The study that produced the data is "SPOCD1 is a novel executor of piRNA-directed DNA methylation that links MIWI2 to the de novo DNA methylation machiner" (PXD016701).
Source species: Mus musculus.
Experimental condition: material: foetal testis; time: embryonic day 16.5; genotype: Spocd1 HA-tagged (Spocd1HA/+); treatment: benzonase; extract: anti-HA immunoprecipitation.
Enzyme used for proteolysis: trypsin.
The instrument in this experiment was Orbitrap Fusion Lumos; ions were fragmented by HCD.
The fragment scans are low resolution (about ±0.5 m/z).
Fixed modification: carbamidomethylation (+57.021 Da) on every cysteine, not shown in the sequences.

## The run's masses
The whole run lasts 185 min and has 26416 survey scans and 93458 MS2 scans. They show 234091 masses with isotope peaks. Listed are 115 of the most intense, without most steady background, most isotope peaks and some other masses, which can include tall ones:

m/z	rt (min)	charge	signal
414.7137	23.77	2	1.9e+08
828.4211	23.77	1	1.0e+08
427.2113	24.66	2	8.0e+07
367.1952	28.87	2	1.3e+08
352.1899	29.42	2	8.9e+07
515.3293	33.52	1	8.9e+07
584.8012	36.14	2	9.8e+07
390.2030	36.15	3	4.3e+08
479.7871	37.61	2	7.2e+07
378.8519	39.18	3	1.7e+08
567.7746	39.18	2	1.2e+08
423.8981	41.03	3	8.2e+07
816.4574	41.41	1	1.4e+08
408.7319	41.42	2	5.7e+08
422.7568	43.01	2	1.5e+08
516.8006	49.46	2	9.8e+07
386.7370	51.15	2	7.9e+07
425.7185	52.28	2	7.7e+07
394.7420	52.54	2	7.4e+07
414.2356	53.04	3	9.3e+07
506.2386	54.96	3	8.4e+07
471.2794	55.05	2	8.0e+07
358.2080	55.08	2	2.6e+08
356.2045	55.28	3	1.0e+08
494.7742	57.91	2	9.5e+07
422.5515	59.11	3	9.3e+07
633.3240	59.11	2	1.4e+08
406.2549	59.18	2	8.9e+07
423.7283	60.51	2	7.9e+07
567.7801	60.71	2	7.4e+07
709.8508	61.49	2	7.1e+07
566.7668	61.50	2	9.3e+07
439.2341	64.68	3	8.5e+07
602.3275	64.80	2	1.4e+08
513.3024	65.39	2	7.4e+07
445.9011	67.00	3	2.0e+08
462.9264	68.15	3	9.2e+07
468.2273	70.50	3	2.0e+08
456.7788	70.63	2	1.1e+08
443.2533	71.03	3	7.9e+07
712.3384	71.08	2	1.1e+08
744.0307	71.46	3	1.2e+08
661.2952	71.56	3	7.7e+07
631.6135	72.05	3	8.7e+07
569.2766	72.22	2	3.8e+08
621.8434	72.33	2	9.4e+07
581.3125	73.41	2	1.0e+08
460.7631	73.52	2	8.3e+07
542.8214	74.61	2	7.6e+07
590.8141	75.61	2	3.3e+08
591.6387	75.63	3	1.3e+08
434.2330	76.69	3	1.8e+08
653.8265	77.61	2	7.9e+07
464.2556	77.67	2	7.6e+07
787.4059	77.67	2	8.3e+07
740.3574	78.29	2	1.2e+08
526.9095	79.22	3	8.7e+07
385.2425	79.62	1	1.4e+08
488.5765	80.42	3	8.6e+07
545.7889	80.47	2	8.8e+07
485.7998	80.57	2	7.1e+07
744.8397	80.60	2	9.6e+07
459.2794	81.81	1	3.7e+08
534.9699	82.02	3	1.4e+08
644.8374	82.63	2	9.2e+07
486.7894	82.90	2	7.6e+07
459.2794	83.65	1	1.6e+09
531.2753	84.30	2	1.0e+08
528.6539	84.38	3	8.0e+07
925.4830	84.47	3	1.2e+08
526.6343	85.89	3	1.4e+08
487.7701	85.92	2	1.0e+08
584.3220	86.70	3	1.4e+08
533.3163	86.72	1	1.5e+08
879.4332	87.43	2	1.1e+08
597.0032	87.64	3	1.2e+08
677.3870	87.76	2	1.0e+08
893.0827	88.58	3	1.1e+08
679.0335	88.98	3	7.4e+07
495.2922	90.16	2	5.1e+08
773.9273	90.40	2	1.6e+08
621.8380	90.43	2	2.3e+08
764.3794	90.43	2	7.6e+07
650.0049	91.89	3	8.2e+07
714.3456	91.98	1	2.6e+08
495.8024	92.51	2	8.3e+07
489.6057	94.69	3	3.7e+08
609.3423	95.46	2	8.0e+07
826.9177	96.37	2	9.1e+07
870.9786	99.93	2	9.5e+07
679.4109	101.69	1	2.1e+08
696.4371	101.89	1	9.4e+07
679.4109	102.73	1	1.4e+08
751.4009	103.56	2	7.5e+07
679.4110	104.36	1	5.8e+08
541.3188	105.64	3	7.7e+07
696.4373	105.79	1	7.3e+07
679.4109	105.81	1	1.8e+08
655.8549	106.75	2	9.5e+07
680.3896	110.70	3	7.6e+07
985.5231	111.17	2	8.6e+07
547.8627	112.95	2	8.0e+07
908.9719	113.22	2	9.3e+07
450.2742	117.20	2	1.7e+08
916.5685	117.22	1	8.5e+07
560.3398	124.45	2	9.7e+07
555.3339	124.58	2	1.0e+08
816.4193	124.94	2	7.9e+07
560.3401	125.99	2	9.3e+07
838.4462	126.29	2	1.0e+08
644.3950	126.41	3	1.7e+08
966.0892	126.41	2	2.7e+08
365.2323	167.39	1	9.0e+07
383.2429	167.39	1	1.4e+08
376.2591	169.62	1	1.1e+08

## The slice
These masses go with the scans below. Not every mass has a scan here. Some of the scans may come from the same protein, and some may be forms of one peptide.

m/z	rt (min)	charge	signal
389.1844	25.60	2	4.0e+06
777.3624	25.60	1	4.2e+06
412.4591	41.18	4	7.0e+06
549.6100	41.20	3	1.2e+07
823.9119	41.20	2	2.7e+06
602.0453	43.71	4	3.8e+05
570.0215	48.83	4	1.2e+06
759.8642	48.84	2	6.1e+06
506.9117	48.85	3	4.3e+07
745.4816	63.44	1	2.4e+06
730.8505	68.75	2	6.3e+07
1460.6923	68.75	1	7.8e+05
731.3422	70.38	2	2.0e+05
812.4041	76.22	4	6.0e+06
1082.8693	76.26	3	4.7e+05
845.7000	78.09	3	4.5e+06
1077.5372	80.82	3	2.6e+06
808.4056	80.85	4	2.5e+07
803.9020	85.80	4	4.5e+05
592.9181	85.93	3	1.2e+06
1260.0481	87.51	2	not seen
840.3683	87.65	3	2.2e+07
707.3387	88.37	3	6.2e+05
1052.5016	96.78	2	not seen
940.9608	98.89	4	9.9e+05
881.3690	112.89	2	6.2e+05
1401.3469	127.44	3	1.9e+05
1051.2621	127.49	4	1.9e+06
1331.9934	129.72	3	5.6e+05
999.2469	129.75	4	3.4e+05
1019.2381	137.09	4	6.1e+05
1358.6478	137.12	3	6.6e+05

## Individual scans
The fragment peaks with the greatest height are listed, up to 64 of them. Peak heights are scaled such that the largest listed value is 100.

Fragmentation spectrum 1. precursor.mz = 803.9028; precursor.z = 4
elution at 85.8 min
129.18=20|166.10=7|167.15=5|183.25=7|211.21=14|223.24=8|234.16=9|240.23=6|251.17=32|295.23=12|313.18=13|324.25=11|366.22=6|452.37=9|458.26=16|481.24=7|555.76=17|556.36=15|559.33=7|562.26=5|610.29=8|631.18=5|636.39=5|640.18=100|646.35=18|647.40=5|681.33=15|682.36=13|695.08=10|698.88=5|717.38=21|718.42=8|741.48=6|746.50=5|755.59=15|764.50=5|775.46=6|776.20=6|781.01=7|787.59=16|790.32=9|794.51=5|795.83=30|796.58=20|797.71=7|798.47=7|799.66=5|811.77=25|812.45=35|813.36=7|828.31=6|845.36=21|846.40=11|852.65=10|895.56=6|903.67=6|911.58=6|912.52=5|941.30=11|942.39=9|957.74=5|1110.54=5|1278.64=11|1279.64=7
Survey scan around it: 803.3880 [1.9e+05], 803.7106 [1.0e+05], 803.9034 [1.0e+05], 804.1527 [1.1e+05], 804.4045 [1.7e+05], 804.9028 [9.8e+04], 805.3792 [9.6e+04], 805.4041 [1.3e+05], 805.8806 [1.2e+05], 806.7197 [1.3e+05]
Candidates, best first:
  LHDDEAMETEKPLLPSQPAVS[Dehydrated]PQASTPVSR (85%)
  another sequence or form (15%)
Source protein: TP53-binding protein 1 (Tp53bp1, P70399)
Labelled peaks: {"a2": 223.24, "b2": 251.17, "b3": 366.22, "y4": 458.26, "b4": 481.24, "y11++": 555.76, "y5": 559.33, "b5": 610.29, "y13++": 640.18, "y6": 646.35, "y6 M+1": 647.40, "b6": 681.33, "b12++": 698.88, "y7": 717.38, "y7 M+1": 718.42, "b13++": 755.59, "b22+++": 790.32, "y16++": 795.83, "b14++": 811.77, "y8": 845.36, "y8 M+1": 846.40, "y17++": 852.65, "b8": 941.30, "y19++": 957.74, "y11": 1110.54, "y13": 1278.64, "y13 M+1": 1279.64}

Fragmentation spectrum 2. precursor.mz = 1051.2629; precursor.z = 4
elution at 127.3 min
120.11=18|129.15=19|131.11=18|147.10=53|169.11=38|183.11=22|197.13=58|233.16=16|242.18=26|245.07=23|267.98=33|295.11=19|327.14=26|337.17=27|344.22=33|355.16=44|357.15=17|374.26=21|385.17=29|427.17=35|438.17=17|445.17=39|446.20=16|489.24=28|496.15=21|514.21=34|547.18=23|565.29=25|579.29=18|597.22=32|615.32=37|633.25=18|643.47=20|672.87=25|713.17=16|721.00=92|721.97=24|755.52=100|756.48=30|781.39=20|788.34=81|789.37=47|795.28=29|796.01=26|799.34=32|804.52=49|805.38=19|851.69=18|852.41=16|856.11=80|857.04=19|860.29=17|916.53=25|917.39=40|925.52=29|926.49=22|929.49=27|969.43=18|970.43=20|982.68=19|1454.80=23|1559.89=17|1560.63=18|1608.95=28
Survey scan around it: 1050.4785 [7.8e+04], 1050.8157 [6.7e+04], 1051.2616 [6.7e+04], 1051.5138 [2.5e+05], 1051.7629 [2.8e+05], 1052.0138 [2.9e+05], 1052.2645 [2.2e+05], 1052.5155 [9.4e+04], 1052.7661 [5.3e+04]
Candidates, best first:
  STPVFTPGSLPIPSQPEFSHDIFIPS[Phospho]PSLEEPSDDVKK (55%)
  STPVFTPGSLPIPSQPEFSHDIFIPSPS[Phospho]LEEPSDDVKK (25%)
  another sequence or form (20%)
Localization is not certain.
Source protein: TP53-binding protein 1 (Tp53bp1, P70399), if the peptide is right
Labelled peaks, assuming the first: {"immonium F": 120.11, "y1": 147.10, "y4++": 245.07, "b3-H2O": 267.98, "a4 or y3-NH3": 357.15, "y3": 374.26, "b4": 385.17, "y4": 489.24, "b5-H2O": 514.21, "b6-H2O": 615.32, "b6": 633.25, "y14-H3PO4++ or b15++": 755.52, "y7": 788.34, "y7 M+1": 789.37, "y14++": 804.52, "y8": 917.39, "b10-H2O": 969.43, "y25++": 1454.80, "y27++": 1559.89}

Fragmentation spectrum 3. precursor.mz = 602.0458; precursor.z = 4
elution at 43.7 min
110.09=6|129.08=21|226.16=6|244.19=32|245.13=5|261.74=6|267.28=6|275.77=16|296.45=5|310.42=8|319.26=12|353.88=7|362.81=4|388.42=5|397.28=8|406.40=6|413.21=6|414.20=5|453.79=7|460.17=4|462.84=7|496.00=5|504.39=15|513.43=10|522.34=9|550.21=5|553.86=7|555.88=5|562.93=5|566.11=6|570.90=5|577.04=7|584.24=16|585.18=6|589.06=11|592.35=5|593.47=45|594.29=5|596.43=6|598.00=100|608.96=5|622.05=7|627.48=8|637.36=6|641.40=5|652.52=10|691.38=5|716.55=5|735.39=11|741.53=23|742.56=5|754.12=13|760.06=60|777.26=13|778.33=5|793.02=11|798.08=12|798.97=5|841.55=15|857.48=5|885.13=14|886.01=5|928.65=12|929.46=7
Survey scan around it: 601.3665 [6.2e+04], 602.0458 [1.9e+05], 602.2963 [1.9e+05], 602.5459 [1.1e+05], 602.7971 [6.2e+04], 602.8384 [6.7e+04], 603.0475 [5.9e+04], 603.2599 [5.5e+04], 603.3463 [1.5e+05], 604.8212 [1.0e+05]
Candidates, best first:
  KGGGLHSSSLTVECSKTSESEPK (99%)
Source protein: TP53-binding protein 1 (Tp53bp1, P70399)
Labelled peaks: {"immonium H": 110.09, "y1-H2O": 129.08, "y2": 244.19, "b6++": 275.77, "b7++": 319.26, "b5": 413.21, "y4": 460.17, "b11-H2O++": 504.39, "b11++": 513.43, "a6": 522.34, "b6": 550.21, "b12++": 562.93, "y5": 589.06, "b13++": 627.48, "b7": 637.36, "y11++": 641.40, "y13++": 741.53, "y22+++": 760.06, "y7": 777.26, "y7 M+1": 778.33, "y14++": 798.08, "y15++": 841.55, "y16++": 885.13, "y17++": 928.65}

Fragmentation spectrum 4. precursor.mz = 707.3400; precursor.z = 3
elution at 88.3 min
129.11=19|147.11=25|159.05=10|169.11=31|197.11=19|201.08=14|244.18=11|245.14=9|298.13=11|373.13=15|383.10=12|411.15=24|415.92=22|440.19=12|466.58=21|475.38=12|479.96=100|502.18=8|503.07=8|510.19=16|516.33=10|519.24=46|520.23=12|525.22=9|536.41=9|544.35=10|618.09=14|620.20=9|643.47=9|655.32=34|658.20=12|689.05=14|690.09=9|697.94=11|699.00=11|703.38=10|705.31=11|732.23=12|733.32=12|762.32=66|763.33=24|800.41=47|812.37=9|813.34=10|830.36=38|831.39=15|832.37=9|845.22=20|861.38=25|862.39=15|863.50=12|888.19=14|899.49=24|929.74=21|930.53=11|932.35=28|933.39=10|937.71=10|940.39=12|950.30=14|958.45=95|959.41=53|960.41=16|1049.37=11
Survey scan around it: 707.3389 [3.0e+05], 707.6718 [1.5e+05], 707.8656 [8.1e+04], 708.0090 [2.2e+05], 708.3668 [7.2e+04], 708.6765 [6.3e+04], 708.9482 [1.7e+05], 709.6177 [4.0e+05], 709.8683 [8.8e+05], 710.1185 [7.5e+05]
Candidates, best first:
  KDEPM[Oxidation]DMSVIPVGGEPFQK (90%)
  KDEPMDM[Oxidation]SVIPVGGEPFQK (5%)
Localization is not certain.
Source protein: TP53-binding protein 1 (Tp53bp1, P70399)
Labelled peaks, assuming the first: {"y1": 147.11, "b2": 244.18, "b3": 373.13, "y9++": 479.96, "y4-NH3": 502.18, "b9-H2O++": 516.33, "y4": 519.24, "y4 M+1": 520.23, "b9++": 525.22, "y10++": 536.41, "y6": 705.31, "b6": 732.23, "y7": 762.32, "y7 M+1": 763.33, "b7-H2O": 845.22, "y8": 861.38, "y8 M+1": 862.39, "b8-H2O": 932.35, "b8-H2O M+1": 933.39, "b8": 950.30, "y9": 958.45, "y9 M+1": 959.41, "b9": 1049.37}

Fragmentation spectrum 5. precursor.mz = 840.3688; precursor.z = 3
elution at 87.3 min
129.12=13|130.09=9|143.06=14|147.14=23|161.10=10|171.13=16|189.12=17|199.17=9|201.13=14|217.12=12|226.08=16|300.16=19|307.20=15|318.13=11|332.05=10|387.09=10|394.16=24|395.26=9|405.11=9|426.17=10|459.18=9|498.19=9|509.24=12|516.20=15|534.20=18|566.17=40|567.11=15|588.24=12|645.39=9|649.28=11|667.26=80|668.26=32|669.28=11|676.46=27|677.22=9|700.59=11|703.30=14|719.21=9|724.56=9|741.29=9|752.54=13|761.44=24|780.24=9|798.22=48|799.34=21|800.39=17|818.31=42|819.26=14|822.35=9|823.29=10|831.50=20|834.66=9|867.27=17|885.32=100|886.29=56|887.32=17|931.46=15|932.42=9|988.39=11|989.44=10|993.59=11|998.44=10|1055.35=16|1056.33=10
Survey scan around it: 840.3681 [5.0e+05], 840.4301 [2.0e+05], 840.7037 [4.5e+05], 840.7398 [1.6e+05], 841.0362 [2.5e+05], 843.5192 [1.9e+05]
Candidates, best first:
  TSESEPKNFTDDLGLSMTGDSCK (99%)
Source protein: TP53-binding protein 1 (Tp53bp1, P70399)
Labelled peaks: {"y1-H2O": 129.12, "y1": 147.14, "a2": 161.10, "b2": 189.12, "y2": 307.20, "b3": 318.13, "b4-H2O": 387.09, "y3": 394.16, "y3 M+1": 395.26, "b4": 405.11, "y4": 509.24, "b5-H2O": 516.20, "b5": 534.20, "y5": 566.17, "y5 M+1": 567.11, "y6-H2O": 649.28, "y6": 667.26, "y6 M+1": 668.26, "b12++": 676.46, "b7-H2O or y14-H2O++": 741.29, "b14++": 761.44, "y7-H2O": 780.24, "y7": 798.22, "y7 M+1": 799.34, "b15++": 818.31, "p-H2O+++": 834.66, "y8": 885.32, "y8 M+1": 886.29, "y18++": 993.59, "y9": 998.44, "y10": 1055.35, "y10 M+1": 1056.33}

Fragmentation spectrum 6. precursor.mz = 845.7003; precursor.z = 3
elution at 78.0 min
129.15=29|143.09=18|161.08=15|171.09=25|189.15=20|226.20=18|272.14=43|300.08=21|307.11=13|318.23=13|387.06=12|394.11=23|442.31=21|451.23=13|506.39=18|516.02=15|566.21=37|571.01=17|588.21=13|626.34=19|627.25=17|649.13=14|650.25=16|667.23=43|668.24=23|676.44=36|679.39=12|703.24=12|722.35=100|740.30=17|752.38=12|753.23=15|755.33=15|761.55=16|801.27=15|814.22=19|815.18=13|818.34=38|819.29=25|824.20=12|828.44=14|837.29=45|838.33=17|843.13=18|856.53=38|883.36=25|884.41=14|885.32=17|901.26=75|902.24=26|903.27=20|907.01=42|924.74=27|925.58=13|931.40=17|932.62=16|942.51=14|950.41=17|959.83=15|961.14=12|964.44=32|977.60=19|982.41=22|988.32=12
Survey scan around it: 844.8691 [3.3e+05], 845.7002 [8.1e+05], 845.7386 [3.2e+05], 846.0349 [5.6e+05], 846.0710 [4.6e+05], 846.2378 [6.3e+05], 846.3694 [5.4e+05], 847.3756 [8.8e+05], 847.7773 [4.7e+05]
Relative to scan 5, this peptide measures about 15.99 Da heavier. Shared peaks include that scan's b3, b12++, b14++, b15++, y2, y3, y5 and y6. Moved by the same mass: scan 5's y7 to 814.22, y8 to 901.26.
Candidates, best first:
  TSESEPKNFTDDLGLSM[Oxidation]TGDSCK (99%)
Source protein: TP53-binding protein 1 (Tp53bp1, P70399)
Labelled peaks: {"a2": 161.08, "b3-H2O": 300.08, "y2": 307.11, "b3": 318.23, "b4-H2O": 387.06, "y3": 394.11, "y8++": 451.23, "y5": 566.21, "y12++ or y6-NH3": 650.25, "y6": 667.23, "y6 M+1": 668.24, "b12++": 676.44, "b14++": 761.55, "y7": 814.22, "y7 M+1": 815.18, "b15++": 818.34, "y8": 901.26, "y8 M+1": 902.24}

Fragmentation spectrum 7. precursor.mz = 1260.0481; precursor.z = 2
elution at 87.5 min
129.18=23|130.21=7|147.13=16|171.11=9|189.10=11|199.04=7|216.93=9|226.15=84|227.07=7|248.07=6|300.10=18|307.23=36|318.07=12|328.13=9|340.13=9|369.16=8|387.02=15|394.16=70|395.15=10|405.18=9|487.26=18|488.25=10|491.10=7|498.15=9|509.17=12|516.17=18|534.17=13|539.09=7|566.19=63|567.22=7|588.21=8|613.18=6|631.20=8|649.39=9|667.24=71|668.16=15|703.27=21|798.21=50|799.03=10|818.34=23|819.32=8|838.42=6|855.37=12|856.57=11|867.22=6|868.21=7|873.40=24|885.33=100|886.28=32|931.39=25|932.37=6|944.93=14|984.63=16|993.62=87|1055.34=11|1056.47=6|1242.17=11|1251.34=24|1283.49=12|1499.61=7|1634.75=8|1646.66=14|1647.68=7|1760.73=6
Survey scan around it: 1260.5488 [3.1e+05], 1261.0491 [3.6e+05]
The same neutral mass as scan 5, in a different charge state and at about the same time. The peaks in common include that scan's y3, y4, y5, y6, y7, y8, y10 and y18++.
Candidates, best first:
  TSESEPKNFTDDLGLSMTGDSCK (99%)
Source protein: TP53-binding protein 1 (Tp53bp1, P70399)
Labelled peaks: {"y1": 147.13, "b2-H2O": 171.11, "b2": 189.10, "b3-H2O": 300.10, "y2": 307.23, "b3": 318.07, "b4-H2O": 387.02, "y3": 394.16, "y3 M+1": 395.15, "b4": 405.18, "y4-H2O": 491.10, "y4": 509.17, "b5-H2O": 516.17, "b5": 534.17, "y5": 566.19, "y5 M+1": 567.22, "b6-H2O": 613.18, "b6": 631.20, "y6": 667.24, "y6 M+1": 668.16, "y7": 798.21, "y7 M+1": 799.03, "b8-H2O": 855.37, "y8-H2O": 867.22, "y8-NH3": 868.21, "b8": 873.40, "y8": 885.33, "y8 M+1": 886.28, "y17++": 944.93, "y18-H2O++": 984.63, "y18++": 993.62, "y10": 1055.34, "y10 M+1": 1056.47, "p-H2O++": 1251.34, "y12": 1283.49, "y14": 1499.61, "b15": 1634.75, "y15": 1646.66, "y15 M+1": 1647.68, "y16": 1760.73}

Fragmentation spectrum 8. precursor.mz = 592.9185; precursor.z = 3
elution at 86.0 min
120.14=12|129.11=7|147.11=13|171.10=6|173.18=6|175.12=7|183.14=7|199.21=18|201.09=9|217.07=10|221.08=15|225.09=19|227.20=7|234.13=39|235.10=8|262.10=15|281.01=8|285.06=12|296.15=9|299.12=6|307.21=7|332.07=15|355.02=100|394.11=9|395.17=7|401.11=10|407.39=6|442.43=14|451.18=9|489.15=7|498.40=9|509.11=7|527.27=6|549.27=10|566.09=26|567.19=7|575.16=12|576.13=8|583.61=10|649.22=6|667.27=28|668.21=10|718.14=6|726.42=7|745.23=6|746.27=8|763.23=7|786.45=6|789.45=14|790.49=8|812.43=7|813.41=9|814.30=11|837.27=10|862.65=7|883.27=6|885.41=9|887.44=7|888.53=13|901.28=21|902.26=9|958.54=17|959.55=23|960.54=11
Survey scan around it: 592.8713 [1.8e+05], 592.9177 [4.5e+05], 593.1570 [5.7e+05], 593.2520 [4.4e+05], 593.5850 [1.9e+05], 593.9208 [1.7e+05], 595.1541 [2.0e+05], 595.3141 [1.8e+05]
Relative to scan 6, this peptide measures about 758.35 Da lighter. Shared peaks include that scan's y2, y3, y5, y6, y7, y8 and y8++.
Candidates, best first:
  NFTDDLGLSM[Oxidation]TGDSCK (99%)
Source protein: TP53-binding protein 1 (Tp53bp1, P70399)
Labelled peaks: {"immonium F": 120.14, "y1-H2O": 129.11, "y1": 147.11, "a2": 234.13, "b2": 262.10, "y2": 307.21, "y3": 394.11, "y8++": 451.18, "y4": 509.11, "y10-H2O++": 527.27, "y5": 566.09, "y5 M+1": 567.19, "b5-H2O": 575.16, "y6-H2O": 649.22, "y6": 667.27, "y6 M+1": 668.21, "b7-H2O": 745.23, "b7-NH3": 746.27, "b7": 763.23, "y7": 814.30, "y8-H2O": 883.27, "y8": 901.28, "y8 M+1": 902.26}

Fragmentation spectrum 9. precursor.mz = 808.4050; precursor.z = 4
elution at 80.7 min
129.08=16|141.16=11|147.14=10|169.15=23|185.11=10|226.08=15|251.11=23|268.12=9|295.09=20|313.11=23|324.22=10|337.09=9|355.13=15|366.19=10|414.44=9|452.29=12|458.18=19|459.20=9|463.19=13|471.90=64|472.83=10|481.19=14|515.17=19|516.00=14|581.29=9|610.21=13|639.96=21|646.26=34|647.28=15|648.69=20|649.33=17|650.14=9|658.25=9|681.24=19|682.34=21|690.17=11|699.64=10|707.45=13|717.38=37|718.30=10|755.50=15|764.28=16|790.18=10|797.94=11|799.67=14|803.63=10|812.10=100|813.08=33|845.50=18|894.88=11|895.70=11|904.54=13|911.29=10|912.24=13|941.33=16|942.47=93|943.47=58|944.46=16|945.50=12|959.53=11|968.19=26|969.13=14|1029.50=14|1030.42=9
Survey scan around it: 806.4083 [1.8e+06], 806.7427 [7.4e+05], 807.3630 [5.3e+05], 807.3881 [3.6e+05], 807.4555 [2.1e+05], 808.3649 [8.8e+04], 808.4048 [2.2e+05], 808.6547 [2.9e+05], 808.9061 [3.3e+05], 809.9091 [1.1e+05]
Relative to scan 1, this peptide measures about 18.01 Da heavier. Recurring here: scan 1's b6, b8, b13++, b14++, y4, y6, y7 and y8.
Candidates, best first:
  LHDDEAMETEKPLLPSQPAVSPQASTPVSR (99%)
Source protein: TP53-binding protein 1 (Tp53bp1, P70399)
Labelled peaks: {"b2": 251.11, "b3": 366.19, "y4": 458.18, "b4-H2O": 463.19, "y9++": 471.90, "b4": 481.19, "b5": 610.21, "y6": 646.26, "y6 M+1": 647.28, "b6": 681.24, "y7": 717.38, "y7 M+1": 718.30, "b13++": 755.50, "b14++": 812.10, "y8": 845.50, "b8": 941.33, "y9": 942.47, "y9 M+1": 943.47, "b17++": 968.19, "y10": 1029.50, "y10 M+1": 1030.42}

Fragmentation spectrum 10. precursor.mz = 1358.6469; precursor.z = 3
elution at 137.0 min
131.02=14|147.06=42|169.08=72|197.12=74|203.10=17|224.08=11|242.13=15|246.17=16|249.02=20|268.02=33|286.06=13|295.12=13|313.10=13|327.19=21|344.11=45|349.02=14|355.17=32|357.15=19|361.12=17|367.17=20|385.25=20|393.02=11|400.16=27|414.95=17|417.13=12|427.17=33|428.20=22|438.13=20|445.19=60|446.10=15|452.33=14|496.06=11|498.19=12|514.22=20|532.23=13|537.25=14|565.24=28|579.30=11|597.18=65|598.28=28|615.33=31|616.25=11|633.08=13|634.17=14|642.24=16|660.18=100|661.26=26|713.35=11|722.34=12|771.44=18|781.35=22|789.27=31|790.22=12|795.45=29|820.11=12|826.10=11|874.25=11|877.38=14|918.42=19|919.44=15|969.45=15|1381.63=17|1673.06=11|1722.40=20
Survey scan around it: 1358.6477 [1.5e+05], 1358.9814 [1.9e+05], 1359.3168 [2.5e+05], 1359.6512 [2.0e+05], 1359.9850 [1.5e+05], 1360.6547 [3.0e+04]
Candidates, best first:
  STPVFTPGSLPIPSQPEFSHDIFIPS[Phospho]PSLEEPSDDVK (65%)
  STPVFTPGSLPIPSQPEFSHDIFIPSPS[Phospho]LEEPSDDVK (15%)
  another sequence or form (20%)
Localization is not certain.
Source protein: TP53-binding protein 1 (Tp53bp1, P70399), if the peptide is right
Labelled peaks, assuming the first: {"y1": 147.06, "y2": 246.17, "b3-H2O": 268.02, "b3": 286.06, "y3-NH3": 344.11, "a4": 357.15, "y3": 361.12, "b4-H2O": 367.17, "b4": 385.25, "b5-H2O": 514.22, "b5": 532.23, "b6-H2O": 615.33, "b6-H2O M+1": 616.25, "b6": 633.08, "y6-H2O": 642.24, "y6": 660.18, "y6 M+1": 661.26, "y7": 789.27, "y7 M+1": 790.22, "b9": 874.25, "y8": 918.42, "b10-H2O": 969.45, "y30++": 1673.06}

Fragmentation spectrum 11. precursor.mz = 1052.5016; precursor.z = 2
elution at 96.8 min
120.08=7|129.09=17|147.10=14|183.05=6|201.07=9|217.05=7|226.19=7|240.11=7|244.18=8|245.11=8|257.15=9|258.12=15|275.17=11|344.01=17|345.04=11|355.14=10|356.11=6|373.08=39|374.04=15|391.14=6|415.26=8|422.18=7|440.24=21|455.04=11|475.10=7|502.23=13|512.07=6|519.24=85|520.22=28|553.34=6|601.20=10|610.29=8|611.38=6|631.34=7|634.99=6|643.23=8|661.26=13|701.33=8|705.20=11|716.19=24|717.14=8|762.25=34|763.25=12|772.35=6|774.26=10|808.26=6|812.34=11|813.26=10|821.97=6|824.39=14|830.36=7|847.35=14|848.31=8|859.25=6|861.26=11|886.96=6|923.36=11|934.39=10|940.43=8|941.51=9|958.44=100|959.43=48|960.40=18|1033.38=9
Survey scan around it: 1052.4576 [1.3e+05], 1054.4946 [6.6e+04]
Compared with scan 4, the neutral mass is about 16.01 Da lighter. The peaks in common include that scan's b2, b3, y1, y4, y6, y7, y8 and y9. Shifted by that mass: scan 4's b6 to 716.19, b8 to 934.39, b9 to 1033.38.
Candidates, best first:
  KDEPMDMSVIPVGGEPFQK (90%)
Source protein: TP53-binding protein 1 (Tp53bp1, P70399)
Labelled peaks: {"immonium F": 120.08, "y1-H2O": 129.09, "y1": 147.10, "b2-H2O": 226.19, "b2": 244.18, "y2-H2O": 257.15, "y2-NH3": 258.12, "y2": 275.17, "b3-H2O": 355.14, "b3": 373.08, "y3": 422.18, "y4-NH3": 502.23, "y4": 519.24, "y4 M+1": 520.22, "b5": 601.20, "y5-NH3": 631.34, "y6": 705.20, "b6": 716.19, "b6 M+1": 717.14, "y7": 762.25, "y7 M+1": 763.25, "b7-NH3": 830.36, "b7": 847.35, "b7 M+1": 848.31, "y8": 861.26, "b8": 934.39, "y9-H2O": 940.43, "y9": 958.44, "y9 M+1": 959.43, "b9": 1033.38}

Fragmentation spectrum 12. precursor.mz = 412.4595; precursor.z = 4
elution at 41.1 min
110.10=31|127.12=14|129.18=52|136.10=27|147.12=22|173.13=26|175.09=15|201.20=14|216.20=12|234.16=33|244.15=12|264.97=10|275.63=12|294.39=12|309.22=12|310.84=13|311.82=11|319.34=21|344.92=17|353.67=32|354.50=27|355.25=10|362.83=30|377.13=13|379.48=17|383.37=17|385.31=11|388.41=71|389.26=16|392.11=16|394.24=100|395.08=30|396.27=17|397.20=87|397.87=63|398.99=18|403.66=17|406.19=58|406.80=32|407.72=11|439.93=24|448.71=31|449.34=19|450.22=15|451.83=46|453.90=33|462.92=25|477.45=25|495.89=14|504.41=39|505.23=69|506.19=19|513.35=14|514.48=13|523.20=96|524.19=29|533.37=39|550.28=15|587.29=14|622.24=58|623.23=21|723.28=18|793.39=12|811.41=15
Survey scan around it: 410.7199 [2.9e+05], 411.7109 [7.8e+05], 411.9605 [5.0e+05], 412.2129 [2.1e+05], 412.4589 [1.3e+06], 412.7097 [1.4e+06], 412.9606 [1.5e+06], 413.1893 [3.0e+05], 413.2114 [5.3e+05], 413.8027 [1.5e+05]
Compared with scan 3, this peptide measures about 758.35 Da lighter. Recurring here: scan 3's b6, b6++, b7++ and b11++.
Candidates, best first:
  KGGGLHSSSLTVECSK (99%)
Source protein: TP53-binding protein 1 (Tp53bp1, P70399)
Labelled peaks: {"immonium H": 110.10, "y1-H2O": 129.18, "y1": 147.12, "y2": 234.16, "b6++": 275.63, "b7++": 319.34, "b8++": 362.83, "y3-NH3": 377.13, "y3": 394.24, "y3 M+1": 395.08, "b9++": 406.19, "b11++": 513.35, "y4": 523.20, "y4 M+1": 524.19, "b6": 550.28, "y5": 622.24, "y5 M+1": 623.23, "y6": 723.28, "b9": 811.41}

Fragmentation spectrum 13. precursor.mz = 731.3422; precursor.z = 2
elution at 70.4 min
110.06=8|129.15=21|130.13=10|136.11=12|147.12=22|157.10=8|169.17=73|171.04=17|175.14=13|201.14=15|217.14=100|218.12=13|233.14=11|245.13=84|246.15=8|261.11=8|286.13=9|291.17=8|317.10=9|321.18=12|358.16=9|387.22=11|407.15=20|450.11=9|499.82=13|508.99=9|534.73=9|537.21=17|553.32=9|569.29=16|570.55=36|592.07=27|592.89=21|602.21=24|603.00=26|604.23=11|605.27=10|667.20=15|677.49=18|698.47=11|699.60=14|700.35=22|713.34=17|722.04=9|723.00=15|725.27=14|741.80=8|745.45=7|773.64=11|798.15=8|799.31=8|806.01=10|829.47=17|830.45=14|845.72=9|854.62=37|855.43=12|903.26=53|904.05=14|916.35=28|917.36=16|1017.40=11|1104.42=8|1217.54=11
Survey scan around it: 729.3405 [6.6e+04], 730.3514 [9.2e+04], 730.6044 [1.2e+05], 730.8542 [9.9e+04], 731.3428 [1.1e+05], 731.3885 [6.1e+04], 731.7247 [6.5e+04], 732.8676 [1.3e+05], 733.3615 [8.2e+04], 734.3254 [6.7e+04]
Candidates, best first:
  LMLSTSEYSQ[Deamidated]SSK (98%)
Source protein: TP53-binding protein 1 (Tp53bp1, P70399)
Labelled peaks: {"y1-H2O": 129.15, "immonium Y": 136.11, "y1": 147.12, "a2": 217.14, "b2": 245.13, "y3": 321.18, "b3": 358.16, "y5": 537.21, "y6": 700.35, "b7-NH3": 745.45, "y7": 829.47, "y8": 916.35, "y8 M+1": 917.36, "y9": 1017.40, "y10": 1104.42, "y11": 1217.54}

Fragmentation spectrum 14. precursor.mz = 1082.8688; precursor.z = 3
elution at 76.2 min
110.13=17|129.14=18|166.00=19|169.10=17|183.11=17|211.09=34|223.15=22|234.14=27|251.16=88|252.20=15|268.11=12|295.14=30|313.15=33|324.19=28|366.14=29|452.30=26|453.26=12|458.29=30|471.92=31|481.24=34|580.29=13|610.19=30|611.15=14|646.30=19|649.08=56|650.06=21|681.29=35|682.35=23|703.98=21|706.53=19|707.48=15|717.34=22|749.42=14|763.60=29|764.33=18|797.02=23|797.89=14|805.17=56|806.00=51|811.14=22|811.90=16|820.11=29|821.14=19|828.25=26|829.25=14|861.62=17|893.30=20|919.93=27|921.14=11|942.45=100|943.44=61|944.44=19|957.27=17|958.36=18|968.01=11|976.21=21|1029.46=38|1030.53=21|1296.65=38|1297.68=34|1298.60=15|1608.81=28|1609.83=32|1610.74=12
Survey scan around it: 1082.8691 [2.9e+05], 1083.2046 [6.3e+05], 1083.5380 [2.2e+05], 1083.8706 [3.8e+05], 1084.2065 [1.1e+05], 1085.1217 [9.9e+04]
Against scan 9, this peptide measures about 15.99 Da heavier. The peaks in common include that scan's b5, b6, y4, y6, y7, y9, y9++ and y10. Shifted by that mass, divided by the ion's charge: scan 9's b8 to 957.27, b14++ to 820.11, b17++ to 976.21.
Candidates, best first:
  LHDDEAM[Oxidation]ETEKPLLPSQPAVSPQASTPVSR (99%)
Source protein: TP53-binding protein 1 (Tp53bp1, P70399)
Labelled peaks: {"immonium H": 110.13, "a2": 223.15, "b2": 251.16, "b3": 366.14, "y4": 458.29, "y9++": 471.92, "b4": 481.24, "b5": 610.19, "b5 M+1": 611.15, "y6": 646.30, "y13++": 649.08, "b6": 681.29, "y7": 717.34, "y22+++": 764.33, "y16++": 805.17, "b14++": 820.11, "b7": 828.25, "b7 M+1": 829.25, "y17++": 861.62, "y9": 942.45, "y9 M+1": 943.44, "b8": 957.27, "b17++": 976.21, "y10": 1029.46, "y13": 1296.65, "y13 M+1": 1297.68, "y16": 1608.81, "y16 M+1": 1609.83}

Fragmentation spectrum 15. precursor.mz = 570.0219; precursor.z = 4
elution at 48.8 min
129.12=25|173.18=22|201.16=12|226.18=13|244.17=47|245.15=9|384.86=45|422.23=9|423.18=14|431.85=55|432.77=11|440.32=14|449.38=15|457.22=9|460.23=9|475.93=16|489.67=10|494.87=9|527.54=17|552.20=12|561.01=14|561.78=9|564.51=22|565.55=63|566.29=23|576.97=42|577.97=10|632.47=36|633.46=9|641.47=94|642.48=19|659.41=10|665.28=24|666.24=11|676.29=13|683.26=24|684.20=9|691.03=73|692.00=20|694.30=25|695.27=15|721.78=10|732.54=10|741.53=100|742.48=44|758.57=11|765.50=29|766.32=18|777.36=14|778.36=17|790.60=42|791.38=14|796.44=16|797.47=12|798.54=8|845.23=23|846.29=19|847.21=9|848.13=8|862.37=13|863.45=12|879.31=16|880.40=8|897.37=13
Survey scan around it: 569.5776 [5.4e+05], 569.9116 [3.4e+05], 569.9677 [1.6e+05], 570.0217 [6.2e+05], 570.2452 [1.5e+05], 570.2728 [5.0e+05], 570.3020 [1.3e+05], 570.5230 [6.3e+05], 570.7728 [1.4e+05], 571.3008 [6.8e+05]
Relative to scan 3, the neutral mass is about 128.10 Da lighter. Recurring here: scan 3's y2, y4, y7, y11++ and y13++. Shifted by that mass, divided by the ion's charge: that scan's b6 to 422.23 (b5 here), b11++ to 449.38 (b10++ here).
Candidates, best first:
  GGGLHSSSLTVECSKTSESEPK (99%)
Source protein: TP53-binding protein 1 (Tp53bp1, P70399)
Labelled peaks: {"y1-H2O": 129.12, "y2-H2O": 226.18, "y2": 244.17, "b5": 422.23, "b10++": 449.38, "y4": 460.23, "p-H2O++++": 565.55, "y10++": 576.97, "y11++": 641.47, "b8-H2O or y18+++": 665.28, "y6": 676.29, "b8": 683.26, "b8 M+1": 684.20, "y12++": 691.03, "y13++": 741.53, "y7": 777.36, "b9-H2O": 778.36, "b9": 796.44, "b17++": 845.23, "b10": 897.37}

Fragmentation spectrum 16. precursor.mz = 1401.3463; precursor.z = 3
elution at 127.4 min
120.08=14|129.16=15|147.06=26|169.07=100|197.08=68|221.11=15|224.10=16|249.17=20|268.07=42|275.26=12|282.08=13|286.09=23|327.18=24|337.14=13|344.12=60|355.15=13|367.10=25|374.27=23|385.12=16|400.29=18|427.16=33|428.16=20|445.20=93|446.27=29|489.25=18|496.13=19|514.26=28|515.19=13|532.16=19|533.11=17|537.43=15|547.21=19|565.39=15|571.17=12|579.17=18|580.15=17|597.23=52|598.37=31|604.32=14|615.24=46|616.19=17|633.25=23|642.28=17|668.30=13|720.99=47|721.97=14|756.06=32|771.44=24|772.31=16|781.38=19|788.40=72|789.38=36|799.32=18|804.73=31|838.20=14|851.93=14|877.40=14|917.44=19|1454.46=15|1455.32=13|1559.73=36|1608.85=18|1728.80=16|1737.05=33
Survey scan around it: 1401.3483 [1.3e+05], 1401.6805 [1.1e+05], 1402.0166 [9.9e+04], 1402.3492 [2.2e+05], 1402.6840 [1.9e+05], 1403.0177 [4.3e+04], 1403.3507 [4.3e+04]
Candidates, best first:
  STPVFTPGSLPIPSQPEFSHDIFIPS[Phospho]PSLEEPSDDVKK (75%)
  STPVFTPGSLPIPSQPEFSHDIFIPSPS[Phospho]LEEPSDDVKK (5%)
  another sequence or form (20%)
Localization is not certain.
Source protein: TP53-binding protein 1 (Tp53bp1, P70399), if the peptide is right
Labelled peaks, assuming the first: {"immonium F": 120.08, "y1": 147.06, "b3-H2O": 268.07, "y2": 275.26, "b3": 286.09, "b4-H2O": 367.10, "y3": 374.27, "b4": 385.12, "y4": 489.25, "b5-H2O": 514.26, "b5": 532.16, "y5": 604.32, "b6-H2O": 615.24, "b6-H2O M+1": 616.19, "b6": 633.25, "y13++": 756.06, "y7-NH3": 771.44, "y7-NH3 M+1": 772.31, "y7": 788.40, "y7 M+1": 789.38, "y8": 917.44, "y26-H3PO4++ or y25++": 1454.46, "y27++": 1559.73, "y31++": 1737.05}

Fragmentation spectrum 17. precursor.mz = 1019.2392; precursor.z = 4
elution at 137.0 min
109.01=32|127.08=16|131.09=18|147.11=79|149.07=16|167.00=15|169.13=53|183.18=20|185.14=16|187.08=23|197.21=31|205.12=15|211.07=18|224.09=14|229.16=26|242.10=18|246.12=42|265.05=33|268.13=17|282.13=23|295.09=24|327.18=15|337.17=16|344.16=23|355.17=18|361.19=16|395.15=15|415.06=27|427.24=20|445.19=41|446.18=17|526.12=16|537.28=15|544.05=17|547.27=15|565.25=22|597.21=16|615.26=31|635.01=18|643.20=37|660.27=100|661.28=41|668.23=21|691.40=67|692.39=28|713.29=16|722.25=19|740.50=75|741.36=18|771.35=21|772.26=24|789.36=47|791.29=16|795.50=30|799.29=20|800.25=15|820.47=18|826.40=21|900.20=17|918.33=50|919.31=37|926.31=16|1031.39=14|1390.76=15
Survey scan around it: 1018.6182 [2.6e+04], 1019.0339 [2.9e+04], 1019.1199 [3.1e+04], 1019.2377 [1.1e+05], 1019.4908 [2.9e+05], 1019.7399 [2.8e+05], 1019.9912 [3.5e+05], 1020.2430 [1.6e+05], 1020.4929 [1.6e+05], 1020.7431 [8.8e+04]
Candidates, best first:
  STPVFTPGSLPIPSQPEFSHDIFIPS[Phospho]PSLEEPSDDVK (40%)
  STPVFTPGSLPIPSQPEFSHDIFIPSPS[Phospho]LEEPSDDVK (10%)
  STPVFT[Phospho]PGSLPIPSQPEFSHDIFIPSPSLEEPSDDVK (10%)
  ST[Phospho]PVFTPGSLPIPSQPEFSHDIFIPSPSLEEPSDDVK (5%)
  another sequence or form (35%)
Localization is not certain.
Source protein: TP53-binding protein 1 (Tp53bp1, P70399), if the peptide is right
Labelled peaks, assuming the first: {"y1": 147.11, "y2-NH3": 229.16, "y2": 246.12, "b3-H2O": 268.13, "y5++": 282.13, "y3-NH3": 344.16, "y3": 361.19, "y7++": 395.15, "b6-H2O": 615.26, "y6": 660.27, "y6 M+1": 661.28, "y13-H3PO4++ or b14++": 691.40, "y13++": 740.50, "y7-H2O": 771.35, "y7-NH3": 772.26, "y7": 789.36, "y8": 918.33, "y8 M+1": 919.31, "y9": 1031.39, "y24++": 1390.76}

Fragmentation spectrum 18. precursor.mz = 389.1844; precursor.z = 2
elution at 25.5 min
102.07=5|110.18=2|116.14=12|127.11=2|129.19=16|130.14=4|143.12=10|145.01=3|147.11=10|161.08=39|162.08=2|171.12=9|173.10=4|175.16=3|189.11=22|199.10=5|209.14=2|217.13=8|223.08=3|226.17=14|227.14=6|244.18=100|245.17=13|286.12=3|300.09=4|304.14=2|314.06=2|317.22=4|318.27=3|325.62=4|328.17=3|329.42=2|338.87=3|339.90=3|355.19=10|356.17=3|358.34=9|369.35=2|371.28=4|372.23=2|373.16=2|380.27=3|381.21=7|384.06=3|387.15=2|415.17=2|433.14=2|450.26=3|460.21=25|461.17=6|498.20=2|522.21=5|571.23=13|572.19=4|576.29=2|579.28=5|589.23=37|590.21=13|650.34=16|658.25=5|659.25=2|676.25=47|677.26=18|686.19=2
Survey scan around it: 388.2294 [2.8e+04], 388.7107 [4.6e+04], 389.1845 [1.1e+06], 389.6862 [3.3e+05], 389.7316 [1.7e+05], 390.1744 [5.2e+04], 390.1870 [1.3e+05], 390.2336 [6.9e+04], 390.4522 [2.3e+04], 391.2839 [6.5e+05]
Relative to scan 15, the neutral mass is about 1499.70 Da lighter. Recurring here: scan 15's y2, y4 and y6.
Candidates, best first:
  TSESEPK (99%)
Source protein: TP53-binding protein 1 (Tp53bp1, P70399)
Labelled peaks: {"y1": 147.11, "a2": 161.08, "b2-H2O": 171.12, "b2": 189.11, "y2-H2O": 226.17, "y2": 244.18, "b3-H2O": 300.09, "y3-H2O": 355.19, "y3": 373.16, "b4-H2O": 387.15, "y4": 460.21, "y4 M+1": 461.17, "y5-H2O": 571.23, "y5": 589.23, "y5 M+1": 590.21, "y6-H2O": 658.25, "y6": 676.25, "y6 M+1": 677.26}

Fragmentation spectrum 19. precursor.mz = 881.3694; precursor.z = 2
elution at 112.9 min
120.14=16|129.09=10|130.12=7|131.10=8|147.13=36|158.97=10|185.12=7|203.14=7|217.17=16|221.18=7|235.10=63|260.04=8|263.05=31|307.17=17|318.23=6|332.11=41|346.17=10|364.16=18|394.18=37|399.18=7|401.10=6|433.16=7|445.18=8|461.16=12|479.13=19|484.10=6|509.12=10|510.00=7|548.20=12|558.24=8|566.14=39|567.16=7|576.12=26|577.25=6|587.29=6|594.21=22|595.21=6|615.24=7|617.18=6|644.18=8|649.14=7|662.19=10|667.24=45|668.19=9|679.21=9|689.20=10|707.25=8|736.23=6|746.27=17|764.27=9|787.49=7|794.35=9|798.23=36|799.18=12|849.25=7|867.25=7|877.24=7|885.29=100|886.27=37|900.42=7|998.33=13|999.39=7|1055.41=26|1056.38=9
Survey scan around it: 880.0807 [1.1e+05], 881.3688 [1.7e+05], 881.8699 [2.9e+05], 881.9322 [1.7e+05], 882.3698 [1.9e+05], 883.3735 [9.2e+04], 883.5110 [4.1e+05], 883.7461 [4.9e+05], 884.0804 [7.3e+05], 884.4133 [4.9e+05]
Relative to scan 8, the neutral mass is about 15.01 Da lighter. Shared peaks include that scan's y1, y2, y3, y4, y5 and y6.
Candidates, best first:
  N[Deamidated]FTDDLGLSMTGDSCK (99%)
Source protein: TP53-binding protein 1 (Tp53bp1, P70399)
Labelled peaks: {"immonium F": 120.14, "y1-H2O": 129.09, "y1": 147.13, "a2": 235.10, "b2": 263.05, "y2": 307.17, "b3-H2O": 346.17, "b3": 364.16, "y3": 394.18, "b4-H2O": 461.16, "b4": 479.13, "y4": 509.12, "y5-H2O": 548.20, "y5": 566.14, "y5 M+1": 567.16, "b5-H2O": 576.12, "b5": 594.21, "b5 M+1": 595.21, "y6-H2O": 649.14, "y6": 667.24, "y6 M+1": 668.19, "a6": 679.21, "b6-H2O": 689.20, "b6": 707.25, "a7": 736.23, "b7-H2O": 746.27, "b7": 764.27, "y7": 798.23, "y7 M+1": 799.18, "y8-H2O": 867.25, "b8": 877.24, "y8": 885.29, "y8 M+1": 886.27, "y9": 998.33, "y9 M+1": 999.39, "y10": 1055.41, "y10 M+1": 1056.38}

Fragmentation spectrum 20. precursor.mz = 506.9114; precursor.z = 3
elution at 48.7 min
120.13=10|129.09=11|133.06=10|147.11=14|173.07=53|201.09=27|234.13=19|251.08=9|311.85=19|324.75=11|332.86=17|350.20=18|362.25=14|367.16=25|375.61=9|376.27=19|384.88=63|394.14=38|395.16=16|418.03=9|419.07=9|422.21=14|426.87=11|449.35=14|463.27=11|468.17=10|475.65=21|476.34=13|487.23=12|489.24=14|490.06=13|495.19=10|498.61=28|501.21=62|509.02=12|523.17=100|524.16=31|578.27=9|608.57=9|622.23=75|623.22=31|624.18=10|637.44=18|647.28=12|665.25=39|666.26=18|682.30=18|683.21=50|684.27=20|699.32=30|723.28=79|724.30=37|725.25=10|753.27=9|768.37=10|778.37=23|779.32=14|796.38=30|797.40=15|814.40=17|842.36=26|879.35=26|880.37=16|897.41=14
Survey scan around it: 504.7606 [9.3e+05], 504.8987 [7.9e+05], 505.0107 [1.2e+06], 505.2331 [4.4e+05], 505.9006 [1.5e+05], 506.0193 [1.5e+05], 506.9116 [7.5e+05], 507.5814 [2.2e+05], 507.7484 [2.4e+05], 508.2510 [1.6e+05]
Relative to scan 12, the neutral mass is about 128.10 Da lighter. The peaks in common include that scan's y1, y2, y3, y4, y5 and y6. Shifted by that mass, divided by the ion's charge: scan 12's b6 to 422.21 (b5 here), b9 to 683.21 (b8 here), b11++ to 449.35 (b10++ here).
Candidates, best first:
  GGGLHSSSLTVECSK (99%)
Source protein: TP53-binding protein 1 (Tp53bp1, P70399)
Labelled peaks: {"y1-H2O": 129.09, "y1": 147.11, "y2": 234.13, "y6++": 362.25, "y3": 394.14, "b5": 422.21, "b10++": 449.35, "p-H2O+++": 501.21, "y4": 523.17, "y4 M+1": 524.16, "b7-H2O": 578.27, "y5": 622.23, "y5 M+1": 623.22, "b8-H2O or y12-H2O++": 665.25, "b8": 683.21, "b8 M+1": 684.27, "y6": 723.28, "y6 M+1": 724.30, "b9-H2O": 778.37, "b9-H2O M+1": 779.32, "b9": 796.38, "b9 M+1": 797.40, "b10-H2O": 879.35, "b10-H2O M+1": 880.37, "b10": 897.41}

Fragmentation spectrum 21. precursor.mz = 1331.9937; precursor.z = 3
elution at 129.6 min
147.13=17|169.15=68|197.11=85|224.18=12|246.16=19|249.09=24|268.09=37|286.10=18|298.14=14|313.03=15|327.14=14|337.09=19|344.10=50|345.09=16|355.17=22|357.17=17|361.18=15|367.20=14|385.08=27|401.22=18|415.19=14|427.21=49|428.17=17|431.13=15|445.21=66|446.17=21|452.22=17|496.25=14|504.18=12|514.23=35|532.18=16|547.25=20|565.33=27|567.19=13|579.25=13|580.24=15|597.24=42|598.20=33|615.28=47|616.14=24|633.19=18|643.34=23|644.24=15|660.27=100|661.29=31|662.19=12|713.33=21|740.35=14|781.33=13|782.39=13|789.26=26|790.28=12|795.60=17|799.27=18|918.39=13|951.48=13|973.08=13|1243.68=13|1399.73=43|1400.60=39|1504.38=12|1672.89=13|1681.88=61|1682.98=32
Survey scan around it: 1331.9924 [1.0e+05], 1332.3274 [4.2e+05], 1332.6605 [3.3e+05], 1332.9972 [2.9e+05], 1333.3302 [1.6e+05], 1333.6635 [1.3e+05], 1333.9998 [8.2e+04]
Candidates, best first:
  STPVFTPGSLPIPSQPEFSHDIFIPSPSLEEPSDDVK (90%)
Source protein: TP53-binding protein 1 (Tp53bp1, P70399)
Labelled peaks: {"y1": 147.13, "y2": 246.16, "b3-H2O": 268.09, "b3": 286.10, "y3-NH3": 344.10, "a4": 357.17, "y3": 361.18, "b4-H2O": 367.20, "b4": 385.08, "a5": 504.18, "b5-H2O": 514.23, "b5": 532.18, "b6-H2O": 615.28, "b6-H2O M+1": 616.14, "b6": 633.19, "y6": 660.27, "y6 M+1": 661.29, "y7": 789.26, "y7 M+1": 790.28, "y8": 918.39, "y13": 1399.73, "y13 M+1": 1400.60, "y27++": 1504.38}

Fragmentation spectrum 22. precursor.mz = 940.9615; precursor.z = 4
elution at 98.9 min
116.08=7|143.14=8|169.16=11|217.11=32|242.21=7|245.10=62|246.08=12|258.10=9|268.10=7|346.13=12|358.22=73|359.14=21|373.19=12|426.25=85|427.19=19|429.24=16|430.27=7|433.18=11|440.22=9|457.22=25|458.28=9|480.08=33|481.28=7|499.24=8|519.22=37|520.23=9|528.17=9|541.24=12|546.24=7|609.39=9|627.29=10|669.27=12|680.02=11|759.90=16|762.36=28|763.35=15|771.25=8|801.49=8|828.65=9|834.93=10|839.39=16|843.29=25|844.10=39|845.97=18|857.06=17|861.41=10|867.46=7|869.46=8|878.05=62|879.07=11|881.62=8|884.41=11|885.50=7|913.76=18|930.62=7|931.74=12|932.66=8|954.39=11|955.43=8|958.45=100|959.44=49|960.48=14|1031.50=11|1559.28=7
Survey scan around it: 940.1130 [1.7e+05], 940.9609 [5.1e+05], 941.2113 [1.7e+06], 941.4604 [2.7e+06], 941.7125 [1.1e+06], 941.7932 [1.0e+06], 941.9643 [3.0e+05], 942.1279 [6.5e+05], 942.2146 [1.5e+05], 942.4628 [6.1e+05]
Candidates, best first:
  STPFIVPSSPTEQGGRKDEPMDM[Oxidation]SVIPVGGEPFQK (50%)
  STPFIVPSSPTEQGGRKDEPM[Oxidation]DMSVIPVGGEPFQK (40%)
Localization is not certain.
Source protein: TP53-binding protein 1 (Tp53bp1, P70399)
Labelled peaks, assuming the first: {"b4++": 217.11, "a3 or y2-NH3": 258.10, "b3-H2O": 268.10, "b4": 433.18, "y9++": 480.08, "y4": 519.22, "y4 M+1": 520.23, "b5-H2O": 528.17, "b5": 546.24, "b6-H2O": 627.29, "y7": 762.36, "y7 M+1": 763.35, "a8": 801.49, "y8-H2O": 843.29, "y8": 861.41, "y9": 958.45, "y9 M+1": 959.44}

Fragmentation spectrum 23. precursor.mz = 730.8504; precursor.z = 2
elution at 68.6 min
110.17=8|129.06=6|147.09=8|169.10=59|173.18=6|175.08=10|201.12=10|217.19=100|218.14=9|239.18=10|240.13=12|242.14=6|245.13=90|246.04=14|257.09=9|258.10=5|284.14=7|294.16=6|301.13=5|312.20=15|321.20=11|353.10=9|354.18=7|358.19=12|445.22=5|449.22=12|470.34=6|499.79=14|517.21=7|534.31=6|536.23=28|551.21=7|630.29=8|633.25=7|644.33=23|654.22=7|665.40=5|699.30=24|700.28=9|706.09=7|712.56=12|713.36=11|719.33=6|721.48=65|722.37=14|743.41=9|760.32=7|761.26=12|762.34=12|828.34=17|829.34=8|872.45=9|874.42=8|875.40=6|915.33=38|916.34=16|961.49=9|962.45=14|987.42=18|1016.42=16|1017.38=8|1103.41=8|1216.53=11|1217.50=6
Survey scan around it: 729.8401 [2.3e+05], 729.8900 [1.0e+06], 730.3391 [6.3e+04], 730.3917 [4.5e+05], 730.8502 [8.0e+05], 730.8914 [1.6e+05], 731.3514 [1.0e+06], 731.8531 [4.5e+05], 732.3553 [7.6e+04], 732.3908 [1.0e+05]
Compared with scan 13, this peptide measures about 0.98 Da lighter. Recurring here: that scan's b2, b3, y1 and y3.
Candidates, best first:
  LMLSTSEYSQSSK (99%)
Source protein: TP53-binding protein 1 (Tp53bp1, P70399)
Labelled peaks: {"y1-H2O": 129.06, "y1": 147.09, "a2": 217.19, "b2": 245.13, "y3": 321.20, "b3": 358.19, "b4": 445.22, "y4": 449.22, "y9-H2O++": 499.79, "y5": 536.23, "b6": 633.25, "y12-H2O++": 665.40, "y6": 699.30, "y6 M+1": 700.28, "p-H2O++": 721.48, "y7": 828.34, "y7 M+1": 829.34, "y8": 915.33, "y8 M+1": 916.34, "y9": 1016.42, "y9 M+1": 1017.38, "y10": 1103.41, "y11": 1216.53, "y11 M+1": 1217.50}

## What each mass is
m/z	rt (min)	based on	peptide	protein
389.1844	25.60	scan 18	TSESEPK	Tp53bp1
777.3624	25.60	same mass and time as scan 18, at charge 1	TSESEPK	Tp53bp1
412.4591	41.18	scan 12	KGGGLHSSSLTVECSK	Tp53bp1
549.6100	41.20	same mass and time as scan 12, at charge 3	KGGGLHSSSLTVECSK	Tp53bp1
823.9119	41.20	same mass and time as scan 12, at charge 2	KGGGLHSSSLTVECSK	Tp53bp1
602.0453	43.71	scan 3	KGGGLHSSSLTVECSKTSESEPK	Tp53bp1
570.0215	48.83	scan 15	GGGLHSSSLTVECSKTSESEPK	Tp53bp1
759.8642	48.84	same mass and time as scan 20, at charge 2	GGGLHSSSLTVECSK	Tp53bp1
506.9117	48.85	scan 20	GGGLHSSSLTVECSK	Tp53bp1
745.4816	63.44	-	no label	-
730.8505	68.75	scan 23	LMLSTSEYSQSSK	Tp53bp1
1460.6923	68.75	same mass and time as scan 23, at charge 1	LMLSTSEYSQSSK	Tp53bp1
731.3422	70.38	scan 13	LMLSTSEYSQ[Deamidated]SSK	Tp53bp1
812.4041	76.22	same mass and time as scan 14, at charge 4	LHDDEAM[Oxidation]ETEKPLLPSQPAVSPQASTPVSR	Tp53bp1
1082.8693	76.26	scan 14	LHDDEAM[Oxidation]ETEKPLLPSQPAVSPQASTPVSR	Tp53bp1
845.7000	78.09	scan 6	TSESEPKNFTDDLGLSM[Oxidation]TGDSCK	Tp53bp1
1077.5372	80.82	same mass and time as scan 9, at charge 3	LHDDEAMETEKPLLPSQPAVSPQASTPVSR	Tp53bp1
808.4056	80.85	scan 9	LHDDEAMETEKPLLPSQPAVSPQASTPVSR	Tp53bp1
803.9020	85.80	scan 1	LHDDEAMETEKPLLPSQPAVS[Dehydrated]PQASTPVSR	Tp53bp1
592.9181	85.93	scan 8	NFTDDLGLSM[Oxidation]TGDSCK	Tp53bp1
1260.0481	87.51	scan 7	TSESEPKNFTDDLGLSMTGDSCK	Tp53bp1
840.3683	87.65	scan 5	TSESEPKNFTDDLGLSMTGDSCK	Tp53bp1
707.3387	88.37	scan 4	KDEPM[Oxidation]DMSVIPVGGEPFQK (site uncertain)	Tp53bp1
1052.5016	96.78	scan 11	KDEPMDMSVIPVGGEPFQK	Tp53bp1
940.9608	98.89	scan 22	STPFIVPSSPTEQGGRKDEPMDM[Oxidation]SVIPVGGEPFQK (site uncertain)	Tp53bp1
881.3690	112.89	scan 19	N[Deamidated]FTDDLGLSMTGDSCK	Tp53bp1
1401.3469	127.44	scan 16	STPVFTPGSLPIPSQPEFSHDIFIPS[Phospho]PSLEEPSDDVKK (uncertain)	Tp53bp1, if the peptide is right
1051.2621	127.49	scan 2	STPVFTPGSLPIPSQPEFSHDIFIPS[Phospho]PSLEEPSDDVKK (uncertain)	Tp53bp1, if the peptide is right
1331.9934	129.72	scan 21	STPVFTPGSLPIPSQPEFSHDIFIPSPSLEEPSDDVK	Tp53bp1
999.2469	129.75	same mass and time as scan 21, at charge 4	STPVFTPGSLPIPSQPEFSHDIFIPSPSLEEPSDDVK	Tp53bp1
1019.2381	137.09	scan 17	STPVFTPGSLPIPSQPEFSHDIFIPS[Phospho]PSLEEPSDDVK (only a guess)	Tp53bp1, if the peptide is right
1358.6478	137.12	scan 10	STPVFTPGSLPIPSQPEFSHDIFIPS[Phospho]PSLEEPSDDVK (uncertain)	Tp53bp1, if the peptide is right

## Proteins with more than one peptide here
- Scans 1, 3, 4, 5, 6, 7, 8, 9, 11, 12, 13, 14, 15, 18, 19, 20, 21, 22 and 23: 12 peptides of TP53-binding protein 1 (Tp53bp1, P70399). These scans cover residues 374-527 of its 1969 residues. Scans 2, 10, 16 and 17 may belong here too.